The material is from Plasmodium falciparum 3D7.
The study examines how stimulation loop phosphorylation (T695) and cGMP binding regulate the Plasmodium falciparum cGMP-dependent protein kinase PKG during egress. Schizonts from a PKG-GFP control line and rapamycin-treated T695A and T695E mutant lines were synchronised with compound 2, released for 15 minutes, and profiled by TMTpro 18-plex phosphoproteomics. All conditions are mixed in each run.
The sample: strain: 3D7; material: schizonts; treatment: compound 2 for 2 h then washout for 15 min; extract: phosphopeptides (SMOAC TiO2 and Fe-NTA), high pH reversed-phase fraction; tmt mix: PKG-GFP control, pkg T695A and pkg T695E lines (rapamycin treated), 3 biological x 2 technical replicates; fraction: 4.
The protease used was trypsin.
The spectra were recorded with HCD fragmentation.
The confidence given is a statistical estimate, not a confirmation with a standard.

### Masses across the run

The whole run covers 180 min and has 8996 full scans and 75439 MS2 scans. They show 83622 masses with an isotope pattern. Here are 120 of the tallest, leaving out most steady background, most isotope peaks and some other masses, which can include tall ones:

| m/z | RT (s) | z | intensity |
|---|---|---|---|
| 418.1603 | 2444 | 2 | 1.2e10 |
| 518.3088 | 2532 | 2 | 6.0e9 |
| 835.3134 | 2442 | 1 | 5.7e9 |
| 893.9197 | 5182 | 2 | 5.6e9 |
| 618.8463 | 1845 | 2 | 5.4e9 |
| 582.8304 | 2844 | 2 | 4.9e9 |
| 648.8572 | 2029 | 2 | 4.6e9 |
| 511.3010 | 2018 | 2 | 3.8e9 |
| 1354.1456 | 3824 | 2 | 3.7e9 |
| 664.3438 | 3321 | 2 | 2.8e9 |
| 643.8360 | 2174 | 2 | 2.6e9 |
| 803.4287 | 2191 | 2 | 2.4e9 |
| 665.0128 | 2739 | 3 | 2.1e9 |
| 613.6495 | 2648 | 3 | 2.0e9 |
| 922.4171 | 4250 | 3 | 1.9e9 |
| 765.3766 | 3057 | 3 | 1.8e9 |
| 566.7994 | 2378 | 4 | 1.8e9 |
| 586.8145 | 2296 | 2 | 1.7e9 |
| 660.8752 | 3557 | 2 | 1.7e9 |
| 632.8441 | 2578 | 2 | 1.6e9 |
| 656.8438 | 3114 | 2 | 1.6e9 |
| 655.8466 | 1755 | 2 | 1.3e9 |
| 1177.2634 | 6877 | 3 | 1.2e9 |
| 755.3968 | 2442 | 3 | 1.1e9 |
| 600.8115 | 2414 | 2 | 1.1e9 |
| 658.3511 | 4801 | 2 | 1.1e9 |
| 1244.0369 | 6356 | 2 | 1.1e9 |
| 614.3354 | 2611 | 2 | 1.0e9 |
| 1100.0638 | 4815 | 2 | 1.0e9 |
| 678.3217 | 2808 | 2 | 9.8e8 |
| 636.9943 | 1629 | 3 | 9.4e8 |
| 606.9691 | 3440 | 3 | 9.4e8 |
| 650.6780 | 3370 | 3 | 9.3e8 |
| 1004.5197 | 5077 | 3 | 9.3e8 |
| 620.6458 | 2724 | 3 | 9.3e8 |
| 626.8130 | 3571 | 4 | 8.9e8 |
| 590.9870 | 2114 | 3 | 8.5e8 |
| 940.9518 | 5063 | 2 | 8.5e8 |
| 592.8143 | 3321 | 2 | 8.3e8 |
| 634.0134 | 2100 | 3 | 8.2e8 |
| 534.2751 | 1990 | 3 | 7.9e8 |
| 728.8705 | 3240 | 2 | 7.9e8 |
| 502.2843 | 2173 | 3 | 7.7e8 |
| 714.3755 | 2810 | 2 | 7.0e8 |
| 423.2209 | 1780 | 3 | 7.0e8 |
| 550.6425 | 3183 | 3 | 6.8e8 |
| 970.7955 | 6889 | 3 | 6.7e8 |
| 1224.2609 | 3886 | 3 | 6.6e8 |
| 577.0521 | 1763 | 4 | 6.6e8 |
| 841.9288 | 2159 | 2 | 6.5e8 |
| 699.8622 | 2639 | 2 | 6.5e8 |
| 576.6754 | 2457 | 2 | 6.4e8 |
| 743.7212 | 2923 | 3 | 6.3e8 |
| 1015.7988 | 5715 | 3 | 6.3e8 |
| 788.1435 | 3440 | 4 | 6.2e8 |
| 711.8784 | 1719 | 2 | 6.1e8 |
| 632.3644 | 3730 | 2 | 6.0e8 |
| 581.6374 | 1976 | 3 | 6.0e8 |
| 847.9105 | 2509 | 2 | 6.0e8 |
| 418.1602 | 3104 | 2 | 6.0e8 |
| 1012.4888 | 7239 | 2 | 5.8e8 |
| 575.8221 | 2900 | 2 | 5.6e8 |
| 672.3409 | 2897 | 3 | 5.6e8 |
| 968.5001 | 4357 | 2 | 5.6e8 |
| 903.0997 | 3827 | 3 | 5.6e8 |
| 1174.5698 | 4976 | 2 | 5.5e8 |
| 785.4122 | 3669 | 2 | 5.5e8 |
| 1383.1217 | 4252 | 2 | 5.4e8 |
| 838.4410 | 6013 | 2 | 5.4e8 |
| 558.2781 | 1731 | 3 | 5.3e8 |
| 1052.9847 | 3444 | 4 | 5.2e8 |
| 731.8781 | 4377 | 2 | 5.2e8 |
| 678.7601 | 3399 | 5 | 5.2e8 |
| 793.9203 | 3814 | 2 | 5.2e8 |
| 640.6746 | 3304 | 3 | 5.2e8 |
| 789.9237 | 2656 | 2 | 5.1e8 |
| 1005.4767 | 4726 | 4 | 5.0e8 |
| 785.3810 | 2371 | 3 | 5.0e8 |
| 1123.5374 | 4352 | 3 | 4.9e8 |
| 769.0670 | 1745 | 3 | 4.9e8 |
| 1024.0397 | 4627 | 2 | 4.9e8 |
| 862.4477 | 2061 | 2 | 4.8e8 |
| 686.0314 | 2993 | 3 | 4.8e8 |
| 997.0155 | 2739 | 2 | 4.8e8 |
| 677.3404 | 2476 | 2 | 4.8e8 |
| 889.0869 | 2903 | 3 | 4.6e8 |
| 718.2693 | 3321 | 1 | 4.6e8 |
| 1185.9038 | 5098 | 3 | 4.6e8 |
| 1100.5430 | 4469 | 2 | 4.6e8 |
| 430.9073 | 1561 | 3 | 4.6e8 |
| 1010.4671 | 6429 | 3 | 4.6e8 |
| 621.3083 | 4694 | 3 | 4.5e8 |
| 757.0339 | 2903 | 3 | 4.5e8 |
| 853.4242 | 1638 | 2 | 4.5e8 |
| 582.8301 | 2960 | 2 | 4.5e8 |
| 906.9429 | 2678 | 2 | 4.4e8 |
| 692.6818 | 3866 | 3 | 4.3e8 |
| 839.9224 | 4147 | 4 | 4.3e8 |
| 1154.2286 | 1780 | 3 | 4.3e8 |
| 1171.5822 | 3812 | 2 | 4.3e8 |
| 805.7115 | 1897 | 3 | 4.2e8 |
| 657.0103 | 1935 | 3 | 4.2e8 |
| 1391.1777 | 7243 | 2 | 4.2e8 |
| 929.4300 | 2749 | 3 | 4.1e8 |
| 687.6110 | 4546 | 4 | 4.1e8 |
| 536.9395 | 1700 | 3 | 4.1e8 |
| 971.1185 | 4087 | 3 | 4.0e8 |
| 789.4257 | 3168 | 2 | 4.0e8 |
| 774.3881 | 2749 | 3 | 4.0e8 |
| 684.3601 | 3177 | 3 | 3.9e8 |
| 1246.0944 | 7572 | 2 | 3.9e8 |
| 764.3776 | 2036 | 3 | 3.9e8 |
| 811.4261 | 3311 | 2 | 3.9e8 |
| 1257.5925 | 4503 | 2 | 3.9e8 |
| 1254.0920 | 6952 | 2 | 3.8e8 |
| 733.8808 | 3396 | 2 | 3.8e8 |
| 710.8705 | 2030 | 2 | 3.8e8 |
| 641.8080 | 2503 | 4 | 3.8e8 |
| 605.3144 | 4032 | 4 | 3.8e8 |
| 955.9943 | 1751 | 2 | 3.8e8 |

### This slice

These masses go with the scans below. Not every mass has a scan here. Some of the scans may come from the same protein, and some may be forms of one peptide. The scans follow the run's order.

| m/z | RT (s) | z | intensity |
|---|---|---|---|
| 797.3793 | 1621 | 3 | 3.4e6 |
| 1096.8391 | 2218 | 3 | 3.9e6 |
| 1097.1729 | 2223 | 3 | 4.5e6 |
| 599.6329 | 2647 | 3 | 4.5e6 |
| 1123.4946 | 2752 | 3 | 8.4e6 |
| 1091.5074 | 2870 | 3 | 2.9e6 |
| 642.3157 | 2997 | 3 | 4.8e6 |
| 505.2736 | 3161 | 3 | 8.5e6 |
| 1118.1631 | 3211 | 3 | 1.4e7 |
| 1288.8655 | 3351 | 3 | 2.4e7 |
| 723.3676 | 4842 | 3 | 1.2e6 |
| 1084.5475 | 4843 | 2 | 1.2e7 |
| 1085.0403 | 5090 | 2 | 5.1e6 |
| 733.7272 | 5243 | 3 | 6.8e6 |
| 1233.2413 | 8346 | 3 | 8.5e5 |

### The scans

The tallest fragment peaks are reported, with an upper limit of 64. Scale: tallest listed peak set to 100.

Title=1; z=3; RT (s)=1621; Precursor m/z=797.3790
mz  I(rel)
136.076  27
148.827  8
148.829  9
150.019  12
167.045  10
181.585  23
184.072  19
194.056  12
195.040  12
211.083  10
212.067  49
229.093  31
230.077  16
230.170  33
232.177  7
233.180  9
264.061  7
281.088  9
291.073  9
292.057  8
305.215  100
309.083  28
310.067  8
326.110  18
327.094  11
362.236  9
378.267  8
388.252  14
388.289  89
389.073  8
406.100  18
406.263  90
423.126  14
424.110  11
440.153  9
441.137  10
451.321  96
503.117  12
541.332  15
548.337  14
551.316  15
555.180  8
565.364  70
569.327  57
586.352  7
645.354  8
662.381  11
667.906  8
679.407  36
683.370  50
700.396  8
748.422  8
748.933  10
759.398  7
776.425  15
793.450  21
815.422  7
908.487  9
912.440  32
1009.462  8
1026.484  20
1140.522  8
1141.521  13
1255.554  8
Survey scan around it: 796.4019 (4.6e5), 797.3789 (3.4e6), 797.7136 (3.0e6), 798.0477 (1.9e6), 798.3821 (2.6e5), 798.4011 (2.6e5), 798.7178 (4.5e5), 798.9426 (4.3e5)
Proposed peptides: no peptide assigned

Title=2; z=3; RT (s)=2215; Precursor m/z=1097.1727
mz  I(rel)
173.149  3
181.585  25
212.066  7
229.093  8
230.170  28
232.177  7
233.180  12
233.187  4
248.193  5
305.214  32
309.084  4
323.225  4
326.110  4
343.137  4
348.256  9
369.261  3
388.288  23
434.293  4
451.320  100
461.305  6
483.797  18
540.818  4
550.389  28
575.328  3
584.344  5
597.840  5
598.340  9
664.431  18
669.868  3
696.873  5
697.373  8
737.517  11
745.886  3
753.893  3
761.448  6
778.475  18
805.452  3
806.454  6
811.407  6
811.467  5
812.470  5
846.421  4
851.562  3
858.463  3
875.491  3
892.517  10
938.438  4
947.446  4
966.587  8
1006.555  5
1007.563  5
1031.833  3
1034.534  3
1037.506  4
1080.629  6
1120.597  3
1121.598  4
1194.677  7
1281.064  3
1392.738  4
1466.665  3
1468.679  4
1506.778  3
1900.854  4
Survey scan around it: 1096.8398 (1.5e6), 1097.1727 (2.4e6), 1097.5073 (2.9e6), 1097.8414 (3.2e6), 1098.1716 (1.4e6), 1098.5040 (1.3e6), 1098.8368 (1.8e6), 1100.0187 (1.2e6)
Proposed peptides:
- (+304.21)-K(+304.21)NDNNM(+15.99)DNDS(+79.97)SDNNNNNNVK(+304.21) via the M+1 peak (prob. 50%)
- (+304.21)-K(+304.21)NDNNM(+15.99)DNDSS(+79.97)DNNNNNNVK(+304.21) via the M+1 peak (prob. 45%)
Ion assignments, taking the likeliest candidate: 229.093 NN internal, 305.214 tag ion, 343.137 NNN internal, 369.261 b1(2+), 434.293 y1-17, 451.320 y1, 483.797 b3(2+), 540.818 b4(2+), 550.389 y2, 597.840 b5(2+), 598.340 b5(2+) M+1, 664.431 y3, 737.517 b1, 761.448 y4-17, 778.475 y4, 851.562 b2, 875.491 y5-17, 892.517 y5, 966.587 b3, 1006.555 y6, 1007.563 y6 M+1, 1080.629 b4, 1120.597 y7, 1121.598 y7 M+1, 1194.677 b5, 1392.738 b7-64, 1506.778 b8-64

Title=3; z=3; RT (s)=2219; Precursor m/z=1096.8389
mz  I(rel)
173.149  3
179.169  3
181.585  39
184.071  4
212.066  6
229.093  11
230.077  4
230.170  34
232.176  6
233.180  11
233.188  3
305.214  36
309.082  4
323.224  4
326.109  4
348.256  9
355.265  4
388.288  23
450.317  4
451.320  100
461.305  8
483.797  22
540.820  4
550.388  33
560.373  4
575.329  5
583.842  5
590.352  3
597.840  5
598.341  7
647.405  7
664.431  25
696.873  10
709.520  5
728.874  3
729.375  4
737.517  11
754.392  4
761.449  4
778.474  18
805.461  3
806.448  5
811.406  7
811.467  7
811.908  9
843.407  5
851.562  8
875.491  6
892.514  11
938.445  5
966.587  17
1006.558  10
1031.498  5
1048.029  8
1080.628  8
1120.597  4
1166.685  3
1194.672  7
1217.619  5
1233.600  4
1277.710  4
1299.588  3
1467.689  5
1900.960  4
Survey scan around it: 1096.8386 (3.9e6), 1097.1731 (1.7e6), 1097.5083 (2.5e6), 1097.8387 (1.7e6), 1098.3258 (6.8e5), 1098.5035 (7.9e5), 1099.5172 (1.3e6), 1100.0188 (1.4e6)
Proposed peptides:
- (+304.21)-K(+304.21)NDNNM(+15.99)DNDSS(+79.97)DNNNNNNVK(+304.21) (prob. 50%)
- (+304.21)-K(+304.21)NDNNM(+15.99)DNDS(+79.97)SDNNNNNNVK(+304.21) (prob. 45%)
Ion assignments, taking the likeliest candidate: 229.093 NN internal, 230.077 ND internal, 305.214 tag ion, 451.320 y1, 483.797 b3(2+), 540.820 b4(2+), 550.388 y2, 597.840 b5(2+), 598.341 b5(2+) M+1, 647.405 y3-17, 664.431 y3, 709.520 a1, 728.874 b7(2+), 729.375 b7(2+) M+1, 737.517 b1, 761.449 y4-17, 778.474 y4, 843.407 b9(2+), 851.562 b2, 875.491 y5-17, 892.514 y5, 966.587 b3, 1006.558 y6, 1080.628 b4, 1120.597 y7, 1194.672 b5, 1217.619 y8-17, 1277.710 b6-64

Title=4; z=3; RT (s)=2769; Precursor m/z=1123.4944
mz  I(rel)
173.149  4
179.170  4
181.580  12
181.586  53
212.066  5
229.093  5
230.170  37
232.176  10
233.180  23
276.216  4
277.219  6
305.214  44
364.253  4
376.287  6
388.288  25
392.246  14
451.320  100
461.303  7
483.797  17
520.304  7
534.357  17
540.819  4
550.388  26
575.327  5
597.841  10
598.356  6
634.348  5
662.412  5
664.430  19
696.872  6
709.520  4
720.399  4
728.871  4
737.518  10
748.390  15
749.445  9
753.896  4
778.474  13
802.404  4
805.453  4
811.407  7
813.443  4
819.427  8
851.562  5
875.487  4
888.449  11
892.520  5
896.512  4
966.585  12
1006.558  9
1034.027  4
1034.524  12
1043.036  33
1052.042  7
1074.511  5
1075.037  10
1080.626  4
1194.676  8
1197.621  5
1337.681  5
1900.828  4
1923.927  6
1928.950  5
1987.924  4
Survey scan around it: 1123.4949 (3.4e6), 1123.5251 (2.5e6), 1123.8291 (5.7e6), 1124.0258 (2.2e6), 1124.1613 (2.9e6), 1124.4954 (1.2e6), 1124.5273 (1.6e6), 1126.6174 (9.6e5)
Proposed peptides:
- (+304.21)-K(+304.21)NDNNM(+15.99)DNDS(+79.97)S(+79.97)DNNNNNNVK(+304.21) (prob. 99%)
Ion assignments: 305.214 tag ion, 451.320 y1, 483.797 b3(2+), 540.819 b4(2+), 550.388 y2, 597.841 b5(2+), 664.430 y3, 709.520 a1, 728.871 b7(2+), 737.518 b1, 778.474 y4, 851.562 b2, 875.487 y5-17, 892.520 y5, 966.585 b3, 1006.558 y6, 1080.626 b4, 1194.676 b5

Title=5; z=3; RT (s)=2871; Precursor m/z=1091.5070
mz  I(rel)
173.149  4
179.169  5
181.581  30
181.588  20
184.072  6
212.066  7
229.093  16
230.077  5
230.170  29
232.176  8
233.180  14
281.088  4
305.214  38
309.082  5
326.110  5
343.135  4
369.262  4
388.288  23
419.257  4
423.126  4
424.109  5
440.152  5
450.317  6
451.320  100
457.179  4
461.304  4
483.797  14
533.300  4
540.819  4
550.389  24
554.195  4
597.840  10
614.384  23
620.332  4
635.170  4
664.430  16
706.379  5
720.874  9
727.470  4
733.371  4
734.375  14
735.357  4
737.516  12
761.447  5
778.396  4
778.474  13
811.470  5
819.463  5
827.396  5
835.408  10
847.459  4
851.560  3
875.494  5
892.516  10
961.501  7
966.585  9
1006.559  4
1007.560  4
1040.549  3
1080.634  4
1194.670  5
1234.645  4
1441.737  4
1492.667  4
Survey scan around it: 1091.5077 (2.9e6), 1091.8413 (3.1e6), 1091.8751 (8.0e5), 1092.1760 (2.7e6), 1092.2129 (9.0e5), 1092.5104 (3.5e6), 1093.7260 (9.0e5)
Compared with scan 4, the neutral mass is about 95.96 Da lighter. Recurring here: scan 4's b5, b5(2+), y1, y2, y3, y4, y5 and y6.
Proposed peptides:
- (+304.21)-K(+304.21)NDNNMDNDS(+79.97)SDNNNNNNVK(+304.21) (prob. 55%)
- (+304.21)-K(+304.21)NDNNMDNDSS(+79.97)DNNNNNNVK(+304.21) (prob. 45%)
Ion assignments, taking the likeliest candidate: 229.093 NN internal, 230.077 ND internal, 305.214 tag ion, 343.135 NNN internal, 369.262 b1(2+), 451.320 y1, 457.179 NNNN internal, 483.797 b3(2+), 540.819 b4(2+), 550.389 y2, 597.840 b5(2+), 664.430 y3, 720.874 b7(2+), 737.516 b1, 761.447 y4-17, 778.474 y4, 835.408 b9(2+), 851.560 b2, 875.494 y5-17, 892.516 y5, 966.585 b3, 1006.559 y6, 1007.560 y6 M+1, 1080.634 b4, 1194.670 b5, 1234.645 y8

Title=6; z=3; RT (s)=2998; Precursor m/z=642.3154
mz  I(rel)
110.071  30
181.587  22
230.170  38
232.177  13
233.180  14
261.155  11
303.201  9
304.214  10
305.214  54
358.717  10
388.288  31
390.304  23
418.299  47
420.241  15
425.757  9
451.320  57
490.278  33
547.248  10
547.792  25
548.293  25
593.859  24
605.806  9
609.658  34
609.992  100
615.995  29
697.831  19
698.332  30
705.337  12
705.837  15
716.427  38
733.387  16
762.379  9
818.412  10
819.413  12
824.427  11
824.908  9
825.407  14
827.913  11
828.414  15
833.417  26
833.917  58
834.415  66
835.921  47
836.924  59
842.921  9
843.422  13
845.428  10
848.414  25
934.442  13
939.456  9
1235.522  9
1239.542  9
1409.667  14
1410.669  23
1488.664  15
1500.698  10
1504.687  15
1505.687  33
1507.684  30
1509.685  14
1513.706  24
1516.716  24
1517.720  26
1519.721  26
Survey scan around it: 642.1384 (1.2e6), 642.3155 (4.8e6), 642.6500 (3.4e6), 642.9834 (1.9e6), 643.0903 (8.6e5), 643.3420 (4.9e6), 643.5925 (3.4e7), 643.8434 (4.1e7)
Proposed peptides:
- (+304.21)-IMS(+79.97)DDENERK(+304.21) (prob. 99%)
Ion assignments: 304.214 y2(2+), 305.214 tag ion, 390.304 a1, 418.299 b1, 425.757 y4(2+), 451.320 y1, 490.278 y5(2+), 547.792 y6(2+), 548.293 y6(2+) M+1, 609.658 p-98(3+), 698.332 b3-18, 705.337 y9-98(2+), 705.837 y9-98(2+) M+1, 733.387 b4-98, 848.414 b5-98, 1409.667 y9-98, 1410.669 y9-98 M+1

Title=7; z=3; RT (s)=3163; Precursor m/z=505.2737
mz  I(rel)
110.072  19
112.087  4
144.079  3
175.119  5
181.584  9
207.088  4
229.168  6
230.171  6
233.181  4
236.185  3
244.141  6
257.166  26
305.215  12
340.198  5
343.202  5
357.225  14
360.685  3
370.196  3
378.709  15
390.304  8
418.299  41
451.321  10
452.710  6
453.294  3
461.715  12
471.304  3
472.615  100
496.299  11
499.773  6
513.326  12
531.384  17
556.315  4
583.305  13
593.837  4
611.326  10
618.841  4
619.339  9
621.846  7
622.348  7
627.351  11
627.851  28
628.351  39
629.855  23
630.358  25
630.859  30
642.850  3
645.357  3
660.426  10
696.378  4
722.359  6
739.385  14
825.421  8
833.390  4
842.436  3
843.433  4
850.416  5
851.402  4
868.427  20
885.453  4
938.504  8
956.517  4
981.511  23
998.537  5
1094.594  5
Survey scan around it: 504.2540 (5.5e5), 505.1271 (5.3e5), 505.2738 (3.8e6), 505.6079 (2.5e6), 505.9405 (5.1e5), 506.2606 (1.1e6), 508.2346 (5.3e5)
Proposed peptides:
- (+304.21)-LIEQDRLS(+79.97)R (prob. 99%)
Ion assignments: 112.087 immonium R-17, 175.119 y1, 244.141 y2-98, 257.166 y4-98(2+), 305.215 tag ion, 357.225 y3-98, 378.709 y6-98(2+), 390.304 a1, 418.299 b1, 472.615 p-98(3+), 499.773 y8-98(2+), 513.326 y4-98, 531.384 b2, 628.351 y5-98, 660.426 b3, 885.453 y7-98, 998.537 y8-98

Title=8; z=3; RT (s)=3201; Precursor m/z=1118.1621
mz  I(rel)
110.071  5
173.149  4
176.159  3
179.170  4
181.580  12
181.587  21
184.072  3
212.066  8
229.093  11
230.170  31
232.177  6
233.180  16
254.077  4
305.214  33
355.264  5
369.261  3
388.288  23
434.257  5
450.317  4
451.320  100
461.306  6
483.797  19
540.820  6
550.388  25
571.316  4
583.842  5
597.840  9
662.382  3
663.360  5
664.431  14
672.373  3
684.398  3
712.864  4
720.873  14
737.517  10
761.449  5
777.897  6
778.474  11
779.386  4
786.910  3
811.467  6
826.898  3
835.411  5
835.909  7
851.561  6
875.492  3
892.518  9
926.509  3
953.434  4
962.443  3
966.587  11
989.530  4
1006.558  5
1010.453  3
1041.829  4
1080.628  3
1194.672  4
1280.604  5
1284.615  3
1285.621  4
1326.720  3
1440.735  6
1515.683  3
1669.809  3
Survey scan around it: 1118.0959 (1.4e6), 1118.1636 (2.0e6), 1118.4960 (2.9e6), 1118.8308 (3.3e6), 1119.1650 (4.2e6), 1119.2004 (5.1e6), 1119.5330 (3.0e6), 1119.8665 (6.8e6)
Relative to scan 4, the neutral mass is about 16.00 Da lighter. The peaks in common include that scan's b5, b5(2+), y1, y2, y3, y4, y5 and y6. Moved by the same mass, divided by the ion's charge: that scan's b7(2+) to 720.873.
Proposed peptides:
- (+304.21)-K(+304.21)NDNNMDNDS(+79.97)S(+79.97)DNNNNNNVK(+304.21) (prob. 99%)
Ion assignments: 229.093 NN internal, 305.214 tag ion, 369.261 b1(2+), 451.320 y1, 483.797 b3(2+), 540.820 b4(2+), 550.388 y2, 597.840 b5(2+), 663.360 b6(2+), 664.431 y3, 720.873 b7(2+), 737.517 b1, 761.449 y4-17, 777.897 b8(2+), 778.474 y4, 826.898 b9-17(2+), 835.411 b9(2+), 835.909 b9(2+) M+1, 851.561 b2, 875.492 y5-17, 892.518 y5, 966.587 b3, 989.530 y6-17, 1006.558 y6, 1080.628 b4, 1194.672 b5, 1440.735 b7, 1669.809 b9

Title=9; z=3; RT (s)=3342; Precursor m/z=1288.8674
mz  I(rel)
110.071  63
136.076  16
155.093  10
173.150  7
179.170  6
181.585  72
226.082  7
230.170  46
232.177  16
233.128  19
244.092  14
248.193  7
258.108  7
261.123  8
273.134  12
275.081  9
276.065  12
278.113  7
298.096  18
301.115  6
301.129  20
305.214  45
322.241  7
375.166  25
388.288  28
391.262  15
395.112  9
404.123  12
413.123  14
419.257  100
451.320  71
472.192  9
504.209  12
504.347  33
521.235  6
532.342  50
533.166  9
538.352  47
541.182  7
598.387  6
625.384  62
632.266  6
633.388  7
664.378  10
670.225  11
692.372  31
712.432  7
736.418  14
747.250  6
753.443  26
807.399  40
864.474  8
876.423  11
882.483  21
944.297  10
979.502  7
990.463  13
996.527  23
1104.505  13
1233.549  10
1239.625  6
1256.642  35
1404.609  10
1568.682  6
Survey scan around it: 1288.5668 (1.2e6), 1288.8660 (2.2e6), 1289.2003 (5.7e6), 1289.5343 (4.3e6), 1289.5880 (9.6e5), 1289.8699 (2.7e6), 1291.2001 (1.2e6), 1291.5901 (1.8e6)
Proposed peptides:
- (+304.21)-NLC(+57.02)DS(+79.97)NNEGNYHC(+57.02)DQEC(+57.02)NPYNEQSSK(+304.21) (prob. 99%)
Ion assignments: 110.071 immonium H, 136.076 immonium Y, 226.082 NE-18 internal, 233.128 PY-28 internal, 244.092 NE internal, 258.108 QE internal, 261.123 PY internal, 273.134 YH-28 internal, 275.081 C(+57.02)N internal, 276.065 C(+57.02)D internal, 278.113 NY internal, 298.096 HC(+57.02) internal, 301.115 NEG internal, 301.129 YH internal, 305.214 tag ion, 375.166 NPY internal, 391.262 a1, 404.123 C(+57.02)DQ internal, 413.123 HC(+57.02)D internal, 419.257 b1, 451.320 y1, 472.192 GNYH internal, 504.209 PYNE internal, 504.347 a2, 532.342 b2, 533.166 C(+57.02)DQE internal, 538.352 y2, 541.182 HC(+57.02)DQ internal, 625.384 y3, 632.266 PYNEQ internal, 664.378 a3, 692.372 b3, 736.418 y4-17, 753.443 y4, 807.399 b4, 864.474 y5-18, 876.423 b5-98, 882.483 y5, 979.502 y6-17, 990.463 b6-98, 996.527 y6, 1104.505 b7-98, 1233.549 b8-98, 1239.625 y8-17, 1256.642 y8, 1404.609 b10-98

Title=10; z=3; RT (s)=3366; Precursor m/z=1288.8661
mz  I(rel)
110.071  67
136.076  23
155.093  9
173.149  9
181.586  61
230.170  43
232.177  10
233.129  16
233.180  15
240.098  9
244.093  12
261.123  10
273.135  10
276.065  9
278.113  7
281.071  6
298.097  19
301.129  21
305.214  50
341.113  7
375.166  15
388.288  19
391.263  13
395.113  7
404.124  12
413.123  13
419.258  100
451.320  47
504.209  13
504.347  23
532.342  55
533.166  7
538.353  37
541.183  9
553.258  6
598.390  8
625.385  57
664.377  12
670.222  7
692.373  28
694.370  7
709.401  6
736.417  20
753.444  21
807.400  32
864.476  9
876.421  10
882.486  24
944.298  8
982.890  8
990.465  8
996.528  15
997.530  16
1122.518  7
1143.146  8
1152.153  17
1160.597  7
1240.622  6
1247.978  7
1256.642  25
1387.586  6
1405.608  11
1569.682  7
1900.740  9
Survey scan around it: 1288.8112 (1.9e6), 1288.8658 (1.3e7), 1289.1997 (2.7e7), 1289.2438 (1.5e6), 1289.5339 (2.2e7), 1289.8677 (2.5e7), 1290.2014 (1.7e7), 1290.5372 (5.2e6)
Same precursor as scan 9 and at about the same time. Shared peaks include scan 9's b4, y1, y2, y3, y4, y5, y6 and y8.
Proposed peptides:
- (+304.21)-NLC(+57.02)DS(+79.97)NNEGNYHC(+57.02)DQEC(+57.02)NPYNEQSSK(+304.21) (prob. 65%)
- (+304.21)-NLC(+57.02)DSNNEGNY(+79.97)HC(+57.02)DQEC(+57.02)NPYNEQSSK(+304.21) (prob. 35%)
Ion assignments, taking the likeliest candidate: 110.071 immonium H, 136.076 immonium Y, 233.129 PY-28 internal, 244.093 NE internal, 261.123 PY internal, 273.135 YH-28 internal, 276.065 C(+57.02)D internal, 278.113 NY internal, 298.097 HC(+57.02) internal, 301.129 YH internal, 305.214 tag ion, 375.166 NPY internal, 391.263 a1, 404.124 C(+57.02)DQ internal, 413.123 HC(+57.02)D internal, 419.258 b1, 451.320 y1, 504.209 PYNE internal, 504.347 a2, 532.342 b2, 533.166 C(+57.02)DQE internal, 538.353 y2, 541.183 HC(+57.02)DQ internal, 625.385 y3, 664.377 a3, 692.373 b3, 736.417 y4-17, 753.444 y4, 807.400 b4, 864.476 y5-18, 876.421 b5-98, 882.486 y5, 990.465 b6-98, 996.528 y6, 997.530 y6 M+1, 1256.642 y8

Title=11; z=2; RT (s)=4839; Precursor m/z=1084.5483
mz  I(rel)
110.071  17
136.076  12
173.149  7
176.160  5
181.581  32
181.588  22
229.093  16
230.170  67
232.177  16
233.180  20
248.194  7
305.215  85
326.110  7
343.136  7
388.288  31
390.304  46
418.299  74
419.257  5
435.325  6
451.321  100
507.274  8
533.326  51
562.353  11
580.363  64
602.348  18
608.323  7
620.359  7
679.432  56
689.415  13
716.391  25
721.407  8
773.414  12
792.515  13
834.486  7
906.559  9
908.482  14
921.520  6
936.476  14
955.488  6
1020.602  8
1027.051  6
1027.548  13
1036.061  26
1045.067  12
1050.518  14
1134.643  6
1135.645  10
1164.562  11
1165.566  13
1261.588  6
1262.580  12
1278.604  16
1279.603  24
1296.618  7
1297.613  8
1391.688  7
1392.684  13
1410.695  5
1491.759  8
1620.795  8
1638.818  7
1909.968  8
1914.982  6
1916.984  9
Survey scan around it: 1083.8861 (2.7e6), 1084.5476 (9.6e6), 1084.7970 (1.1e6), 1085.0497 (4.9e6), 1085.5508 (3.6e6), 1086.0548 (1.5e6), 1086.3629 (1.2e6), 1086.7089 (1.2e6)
Proposed peptides:
- (+304.21)-IDS(+79.97)NGYNNNIVEK(+304.21) (prob. 99%)
Ion assignments: 136.076 immonium Y, 229.093 NN internal, 305.215 tag ion, 343.136 NNN internal, 390.304 a1, 418.299 b1, 451.321 y1, 533.326 b2, 562.353 y2-18, 580.363 y2, 602.348 b3-98, 679.432 y3, 716.391 b4-98, 773.414 b5-98, 792.515 y4, 906.559 y5, 936.476 b6-98, 1020.602 y6, 1050.518 b7-98, 1134.643 y7, 1164.562 b8-98, 1165.566 b8-98 M+1, 1278.604 b9-98, 1279.603 b9-98 M+1, 1391.688 b10-98

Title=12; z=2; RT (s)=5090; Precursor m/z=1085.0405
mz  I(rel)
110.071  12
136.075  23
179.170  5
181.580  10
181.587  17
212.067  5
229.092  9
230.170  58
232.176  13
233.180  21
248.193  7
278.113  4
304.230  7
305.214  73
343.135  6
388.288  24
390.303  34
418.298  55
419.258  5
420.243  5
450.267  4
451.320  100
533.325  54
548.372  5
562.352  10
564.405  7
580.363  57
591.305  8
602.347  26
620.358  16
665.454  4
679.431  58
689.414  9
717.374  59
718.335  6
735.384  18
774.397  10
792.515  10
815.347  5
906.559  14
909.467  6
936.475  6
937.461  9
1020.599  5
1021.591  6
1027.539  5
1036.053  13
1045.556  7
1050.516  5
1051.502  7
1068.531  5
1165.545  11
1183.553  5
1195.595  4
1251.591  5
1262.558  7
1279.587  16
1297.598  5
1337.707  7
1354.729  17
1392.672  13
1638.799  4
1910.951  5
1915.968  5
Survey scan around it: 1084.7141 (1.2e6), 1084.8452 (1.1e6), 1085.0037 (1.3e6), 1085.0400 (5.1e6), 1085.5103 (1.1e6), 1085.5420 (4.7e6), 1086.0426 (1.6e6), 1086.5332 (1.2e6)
Relative to scan 11, this peptide measures about 0.98 Da heavier. Shared peaks include scan 11's b1, b2, y1, y2, y3, y4, y5 and y6.
Proposed peptides:
- (+304.21)-IDS(+79.97)N(+0.98)GYNNNIVEK(+304.21) (prob. 90%)
Ion assignments: 136.075 immonium Y, 229.092 NN internal, 278.113 YN internal, 305.214 tag ion, 343.135 NNN internal, 390.303 a1, 418.298 b1, 451.320 y1, 533.325 b2, 562.352 y2-18, 580.363 y2, 602.347 b3-98, 679.431 y3, 717.374 b4-98, 735.384 y10(2+), 774.397 b5-98, 792.515 y4, 815.347 b4, 906.559 y5, 937.461 b6-98, 1020.599 y6, 1036.053 p-98(2+), 1051.502 b7-98, 1165.545 b8-98, 1279.587 b9-98, 1337.707 y9-17, 1354.729 y9, 1392.672 b10-98

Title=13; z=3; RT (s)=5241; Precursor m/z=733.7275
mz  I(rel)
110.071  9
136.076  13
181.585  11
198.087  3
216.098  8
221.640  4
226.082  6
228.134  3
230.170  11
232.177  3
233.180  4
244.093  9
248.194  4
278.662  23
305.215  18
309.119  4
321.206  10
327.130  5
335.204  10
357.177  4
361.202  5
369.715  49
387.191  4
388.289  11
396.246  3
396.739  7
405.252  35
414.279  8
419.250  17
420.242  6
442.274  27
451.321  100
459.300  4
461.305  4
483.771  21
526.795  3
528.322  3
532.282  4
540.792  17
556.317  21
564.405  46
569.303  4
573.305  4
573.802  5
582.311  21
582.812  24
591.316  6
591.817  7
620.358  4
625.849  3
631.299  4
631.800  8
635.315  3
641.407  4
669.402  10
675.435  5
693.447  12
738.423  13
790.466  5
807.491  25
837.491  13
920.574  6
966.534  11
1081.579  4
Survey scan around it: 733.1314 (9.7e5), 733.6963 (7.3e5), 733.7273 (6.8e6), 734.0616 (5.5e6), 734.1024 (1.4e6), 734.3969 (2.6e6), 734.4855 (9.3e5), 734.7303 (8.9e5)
Proposed peptides:
- (+304.21)-HNIS(+79.97)VENTLNEIK(+304.21) (prob. 99%)
Ion assignments: 110.071 immonium H, 198.087 NT-18 internal, 216.098 NT internal, 221.640 b1(2+), 226.082 EN-18 internal, 228.134 NI internal, 244.093 EN internal, 278.662 b2(2+), 305.215 tag ion, 335.204 b3(2+), 357.177 LNE internal, 369.715 b4-98(2+), 414.279 a1, 419.250 b5-98(2+), 442.274 b1, 451.321 y1, 483.771 b6-98(2+), 528.322 a2, 540.792 b7-98(2+), 556.317 b2, 564.405 y2, 591.316 b8-98(2+), 591.817 b8-98(2+) M+1, 631.299 b8-18(2+), 641.407 a3, 669.402 b3, 675.435 y3-18, 693.447 y3, 738.423 b4-98, 790.466 y4-17, 807.491 y4, 837.491 b5-98, 920.574 y5, 966.534 b6-98

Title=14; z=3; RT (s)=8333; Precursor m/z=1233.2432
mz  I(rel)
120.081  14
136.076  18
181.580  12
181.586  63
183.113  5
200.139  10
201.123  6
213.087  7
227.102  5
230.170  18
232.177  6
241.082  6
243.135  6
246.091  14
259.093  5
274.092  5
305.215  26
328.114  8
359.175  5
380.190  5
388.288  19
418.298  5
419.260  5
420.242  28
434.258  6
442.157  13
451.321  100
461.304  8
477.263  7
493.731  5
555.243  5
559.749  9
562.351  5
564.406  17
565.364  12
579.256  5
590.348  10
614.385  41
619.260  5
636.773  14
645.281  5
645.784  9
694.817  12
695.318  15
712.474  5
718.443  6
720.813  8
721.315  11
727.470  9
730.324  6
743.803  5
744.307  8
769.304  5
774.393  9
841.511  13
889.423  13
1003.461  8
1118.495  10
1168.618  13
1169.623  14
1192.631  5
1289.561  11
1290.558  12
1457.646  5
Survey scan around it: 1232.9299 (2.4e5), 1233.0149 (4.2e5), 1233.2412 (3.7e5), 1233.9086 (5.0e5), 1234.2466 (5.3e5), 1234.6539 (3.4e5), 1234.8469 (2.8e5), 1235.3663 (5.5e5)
Proposed peptides:
- (+304.21)-DGLS(+79.97)DDNDGNVSLIMNIEENPDDNIYK(+304.21) (prob. 99%)
Ion assignments: 136.076 immonium Y, 305.215 tag ion, 328.114 PDD internal, 359.175 IMN internal, 420.242 b1, 442.157 NPDD internal, 451.321 y1, 477.263 b2, 555.243 PDDNI internal, 562.351 a3, 590.348 b3, 614.385 y2, 727.470 y3, 774.393 b5-98, 841.511 y4, 889.423 b6-98, 1003.461 b7-98, 1118.495 b8-98, 1168.618 y7, 1169.623 y7 M+1, 1289.561 b10-98, 1290.558 b10-98 M+1

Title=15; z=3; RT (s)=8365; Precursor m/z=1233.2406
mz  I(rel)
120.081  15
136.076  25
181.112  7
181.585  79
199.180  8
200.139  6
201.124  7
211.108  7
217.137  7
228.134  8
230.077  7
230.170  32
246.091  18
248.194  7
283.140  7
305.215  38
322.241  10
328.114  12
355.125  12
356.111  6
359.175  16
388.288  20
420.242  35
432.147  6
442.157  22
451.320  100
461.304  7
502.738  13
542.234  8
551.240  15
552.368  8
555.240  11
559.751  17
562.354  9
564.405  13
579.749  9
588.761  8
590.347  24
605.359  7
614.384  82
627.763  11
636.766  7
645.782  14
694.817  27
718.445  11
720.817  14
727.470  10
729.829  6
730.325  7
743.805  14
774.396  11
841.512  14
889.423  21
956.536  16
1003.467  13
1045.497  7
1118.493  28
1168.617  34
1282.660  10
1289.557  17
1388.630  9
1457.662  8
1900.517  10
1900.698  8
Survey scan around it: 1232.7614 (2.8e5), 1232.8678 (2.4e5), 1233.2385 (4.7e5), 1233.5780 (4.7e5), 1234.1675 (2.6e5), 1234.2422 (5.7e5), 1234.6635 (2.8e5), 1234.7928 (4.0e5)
Same precursor as scan 14. Shared peaks include scan 14's b1, b3, y1, y2, y3, y4 and y7.
Proposed peptides:
- (+304.21)-DGLS(+79.97)DDNDGNVSLIMNIEENPDDNIYK(+304.21) (prob. 99%)
Ion assignments: 136.076 immonium Y, 200.139 NI-28 internal, 201.124 SL internal, 228.134 NI internal, 230.077 DN internal, 246.091 MN internal, 305.215 tag ion, 328.114 PDD internal, 359.175 IMN internal, 420.242 b1, 442.157 NPDD internal, 451.320 y1, 555.240 PDDNI internal, 562.354 a3, 590.347 b3, 614.384 y2, 727.470 y3, 774.396 b5-98, 841.512 y4, 889.423 b6-98, 956.536 y5, 1003.467 b7-98, 1118.493 b8-98, 1168.617 y7, 1282.660 y8, 1289.557 b10-98, 1388.630 b11-98

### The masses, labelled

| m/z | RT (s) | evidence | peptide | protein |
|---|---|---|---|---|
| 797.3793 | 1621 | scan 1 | not assigned | - |
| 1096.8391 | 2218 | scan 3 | (+304.21)-K(+304.21)NDNNM(+15.99)DNDSS(+79.97)DNNNNNNVK(+304.21) (site uncertain) | Phosphoinositide phospholipase C (Q8IJR0) |
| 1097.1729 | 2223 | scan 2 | (+304.21)-K(+304.21)NDNNM(+15.99)DNDS(+79.97)SDNNNNNNVK(+304.21) via the M+1 peak (site uncertain) | Phosphoinositide phospholipase C (Q8IJR0) |
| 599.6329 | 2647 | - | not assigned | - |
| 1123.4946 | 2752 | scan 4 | (+304.21)-K(+304.21)NDNNM(+15.99)DNDS(+79.97)S(+79.97)DNNNNNNVK(+304.21) | Phosphoinositide phospholipase C (Q8IJR0) |
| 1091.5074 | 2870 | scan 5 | (+304.21)-K(+304.21)NDNNMDNDS(+79.97)SDNNNNNNVK(+304.21) (site uncertain) | Phosphoinositide phospholipase C (Q8IJR0) |
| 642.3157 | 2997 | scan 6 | (+304.21)-IMS(+79.97)DDENERK(+304.21) | Phosphoinositide phospholipase C (Q8IJR0) |
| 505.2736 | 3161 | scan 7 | (+304.21)-LIEQDRLS(+79.97)R | Kelch domain-containing protein (Q8I5U3) |
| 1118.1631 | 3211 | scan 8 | (+304.21)-K(+304.21)NDNNMDNDS(+79.97)S(+79.97)DNNNNNNVK(+304.21) | Phosphoinositide phospholipase C (Q8IJR0) |
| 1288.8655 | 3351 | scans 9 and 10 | (+304.21)-NLC(+57.02)DS(+79.97)NNEGNYHC(+57.02)DQEC(+57.02)NPYNEQSSK(+304.21) | Kelch domain-containing protein (Q8I5U3) |
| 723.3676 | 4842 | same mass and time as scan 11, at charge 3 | (+304.21)-IDS(+79.97)NGYNNNIVEK(+304.21) | Phosphoinositide phospholipase C (Q8IJR0) |
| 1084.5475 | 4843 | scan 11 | (+304.21)-IDS(+79.97)NGYNNNIVEK(+304.21) | Phosphoinositide phospholipase C (Q8IJR0) |
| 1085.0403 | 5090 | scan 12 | (+304.21)-IDS(+79.97)N(+0.98)GYNNNIVEK(+304.21) | Phosphoinositide phospholipase C (Q8IJR0) |
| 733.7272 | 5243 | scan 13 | (+304.21)-HNIS(+79.97)VENTLNEIK(+304.21) | Kelch domain-containing protein (Q8I5U3) |
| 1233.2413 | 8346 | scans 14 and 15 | (+304.21)-DGLS(+79.97)DDNDGNVSLIMNIEENPDDNIYK(+304.21) | Kelch domain-containing protein (Q8I5U3) |

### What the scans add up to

- Scans 2, 3, 4, 5, 6, 8, 11 and 12: 3 peptides of Phosphoinositide phospholipase C (PF3D7_1013500, Q8IJR0). These scans cover residues 7-19, 28-37 and 912-931 of its 1385 residues.
- Scans 7, 9, 10, 13, 14 and 15: 4 peptides of Kelch domain-containing protein (PF3D7_1210600, Q8I5U3). These scans cover residues 243-268, 643-669, 1014-1026 and 1049-1057 of its 1065 residues.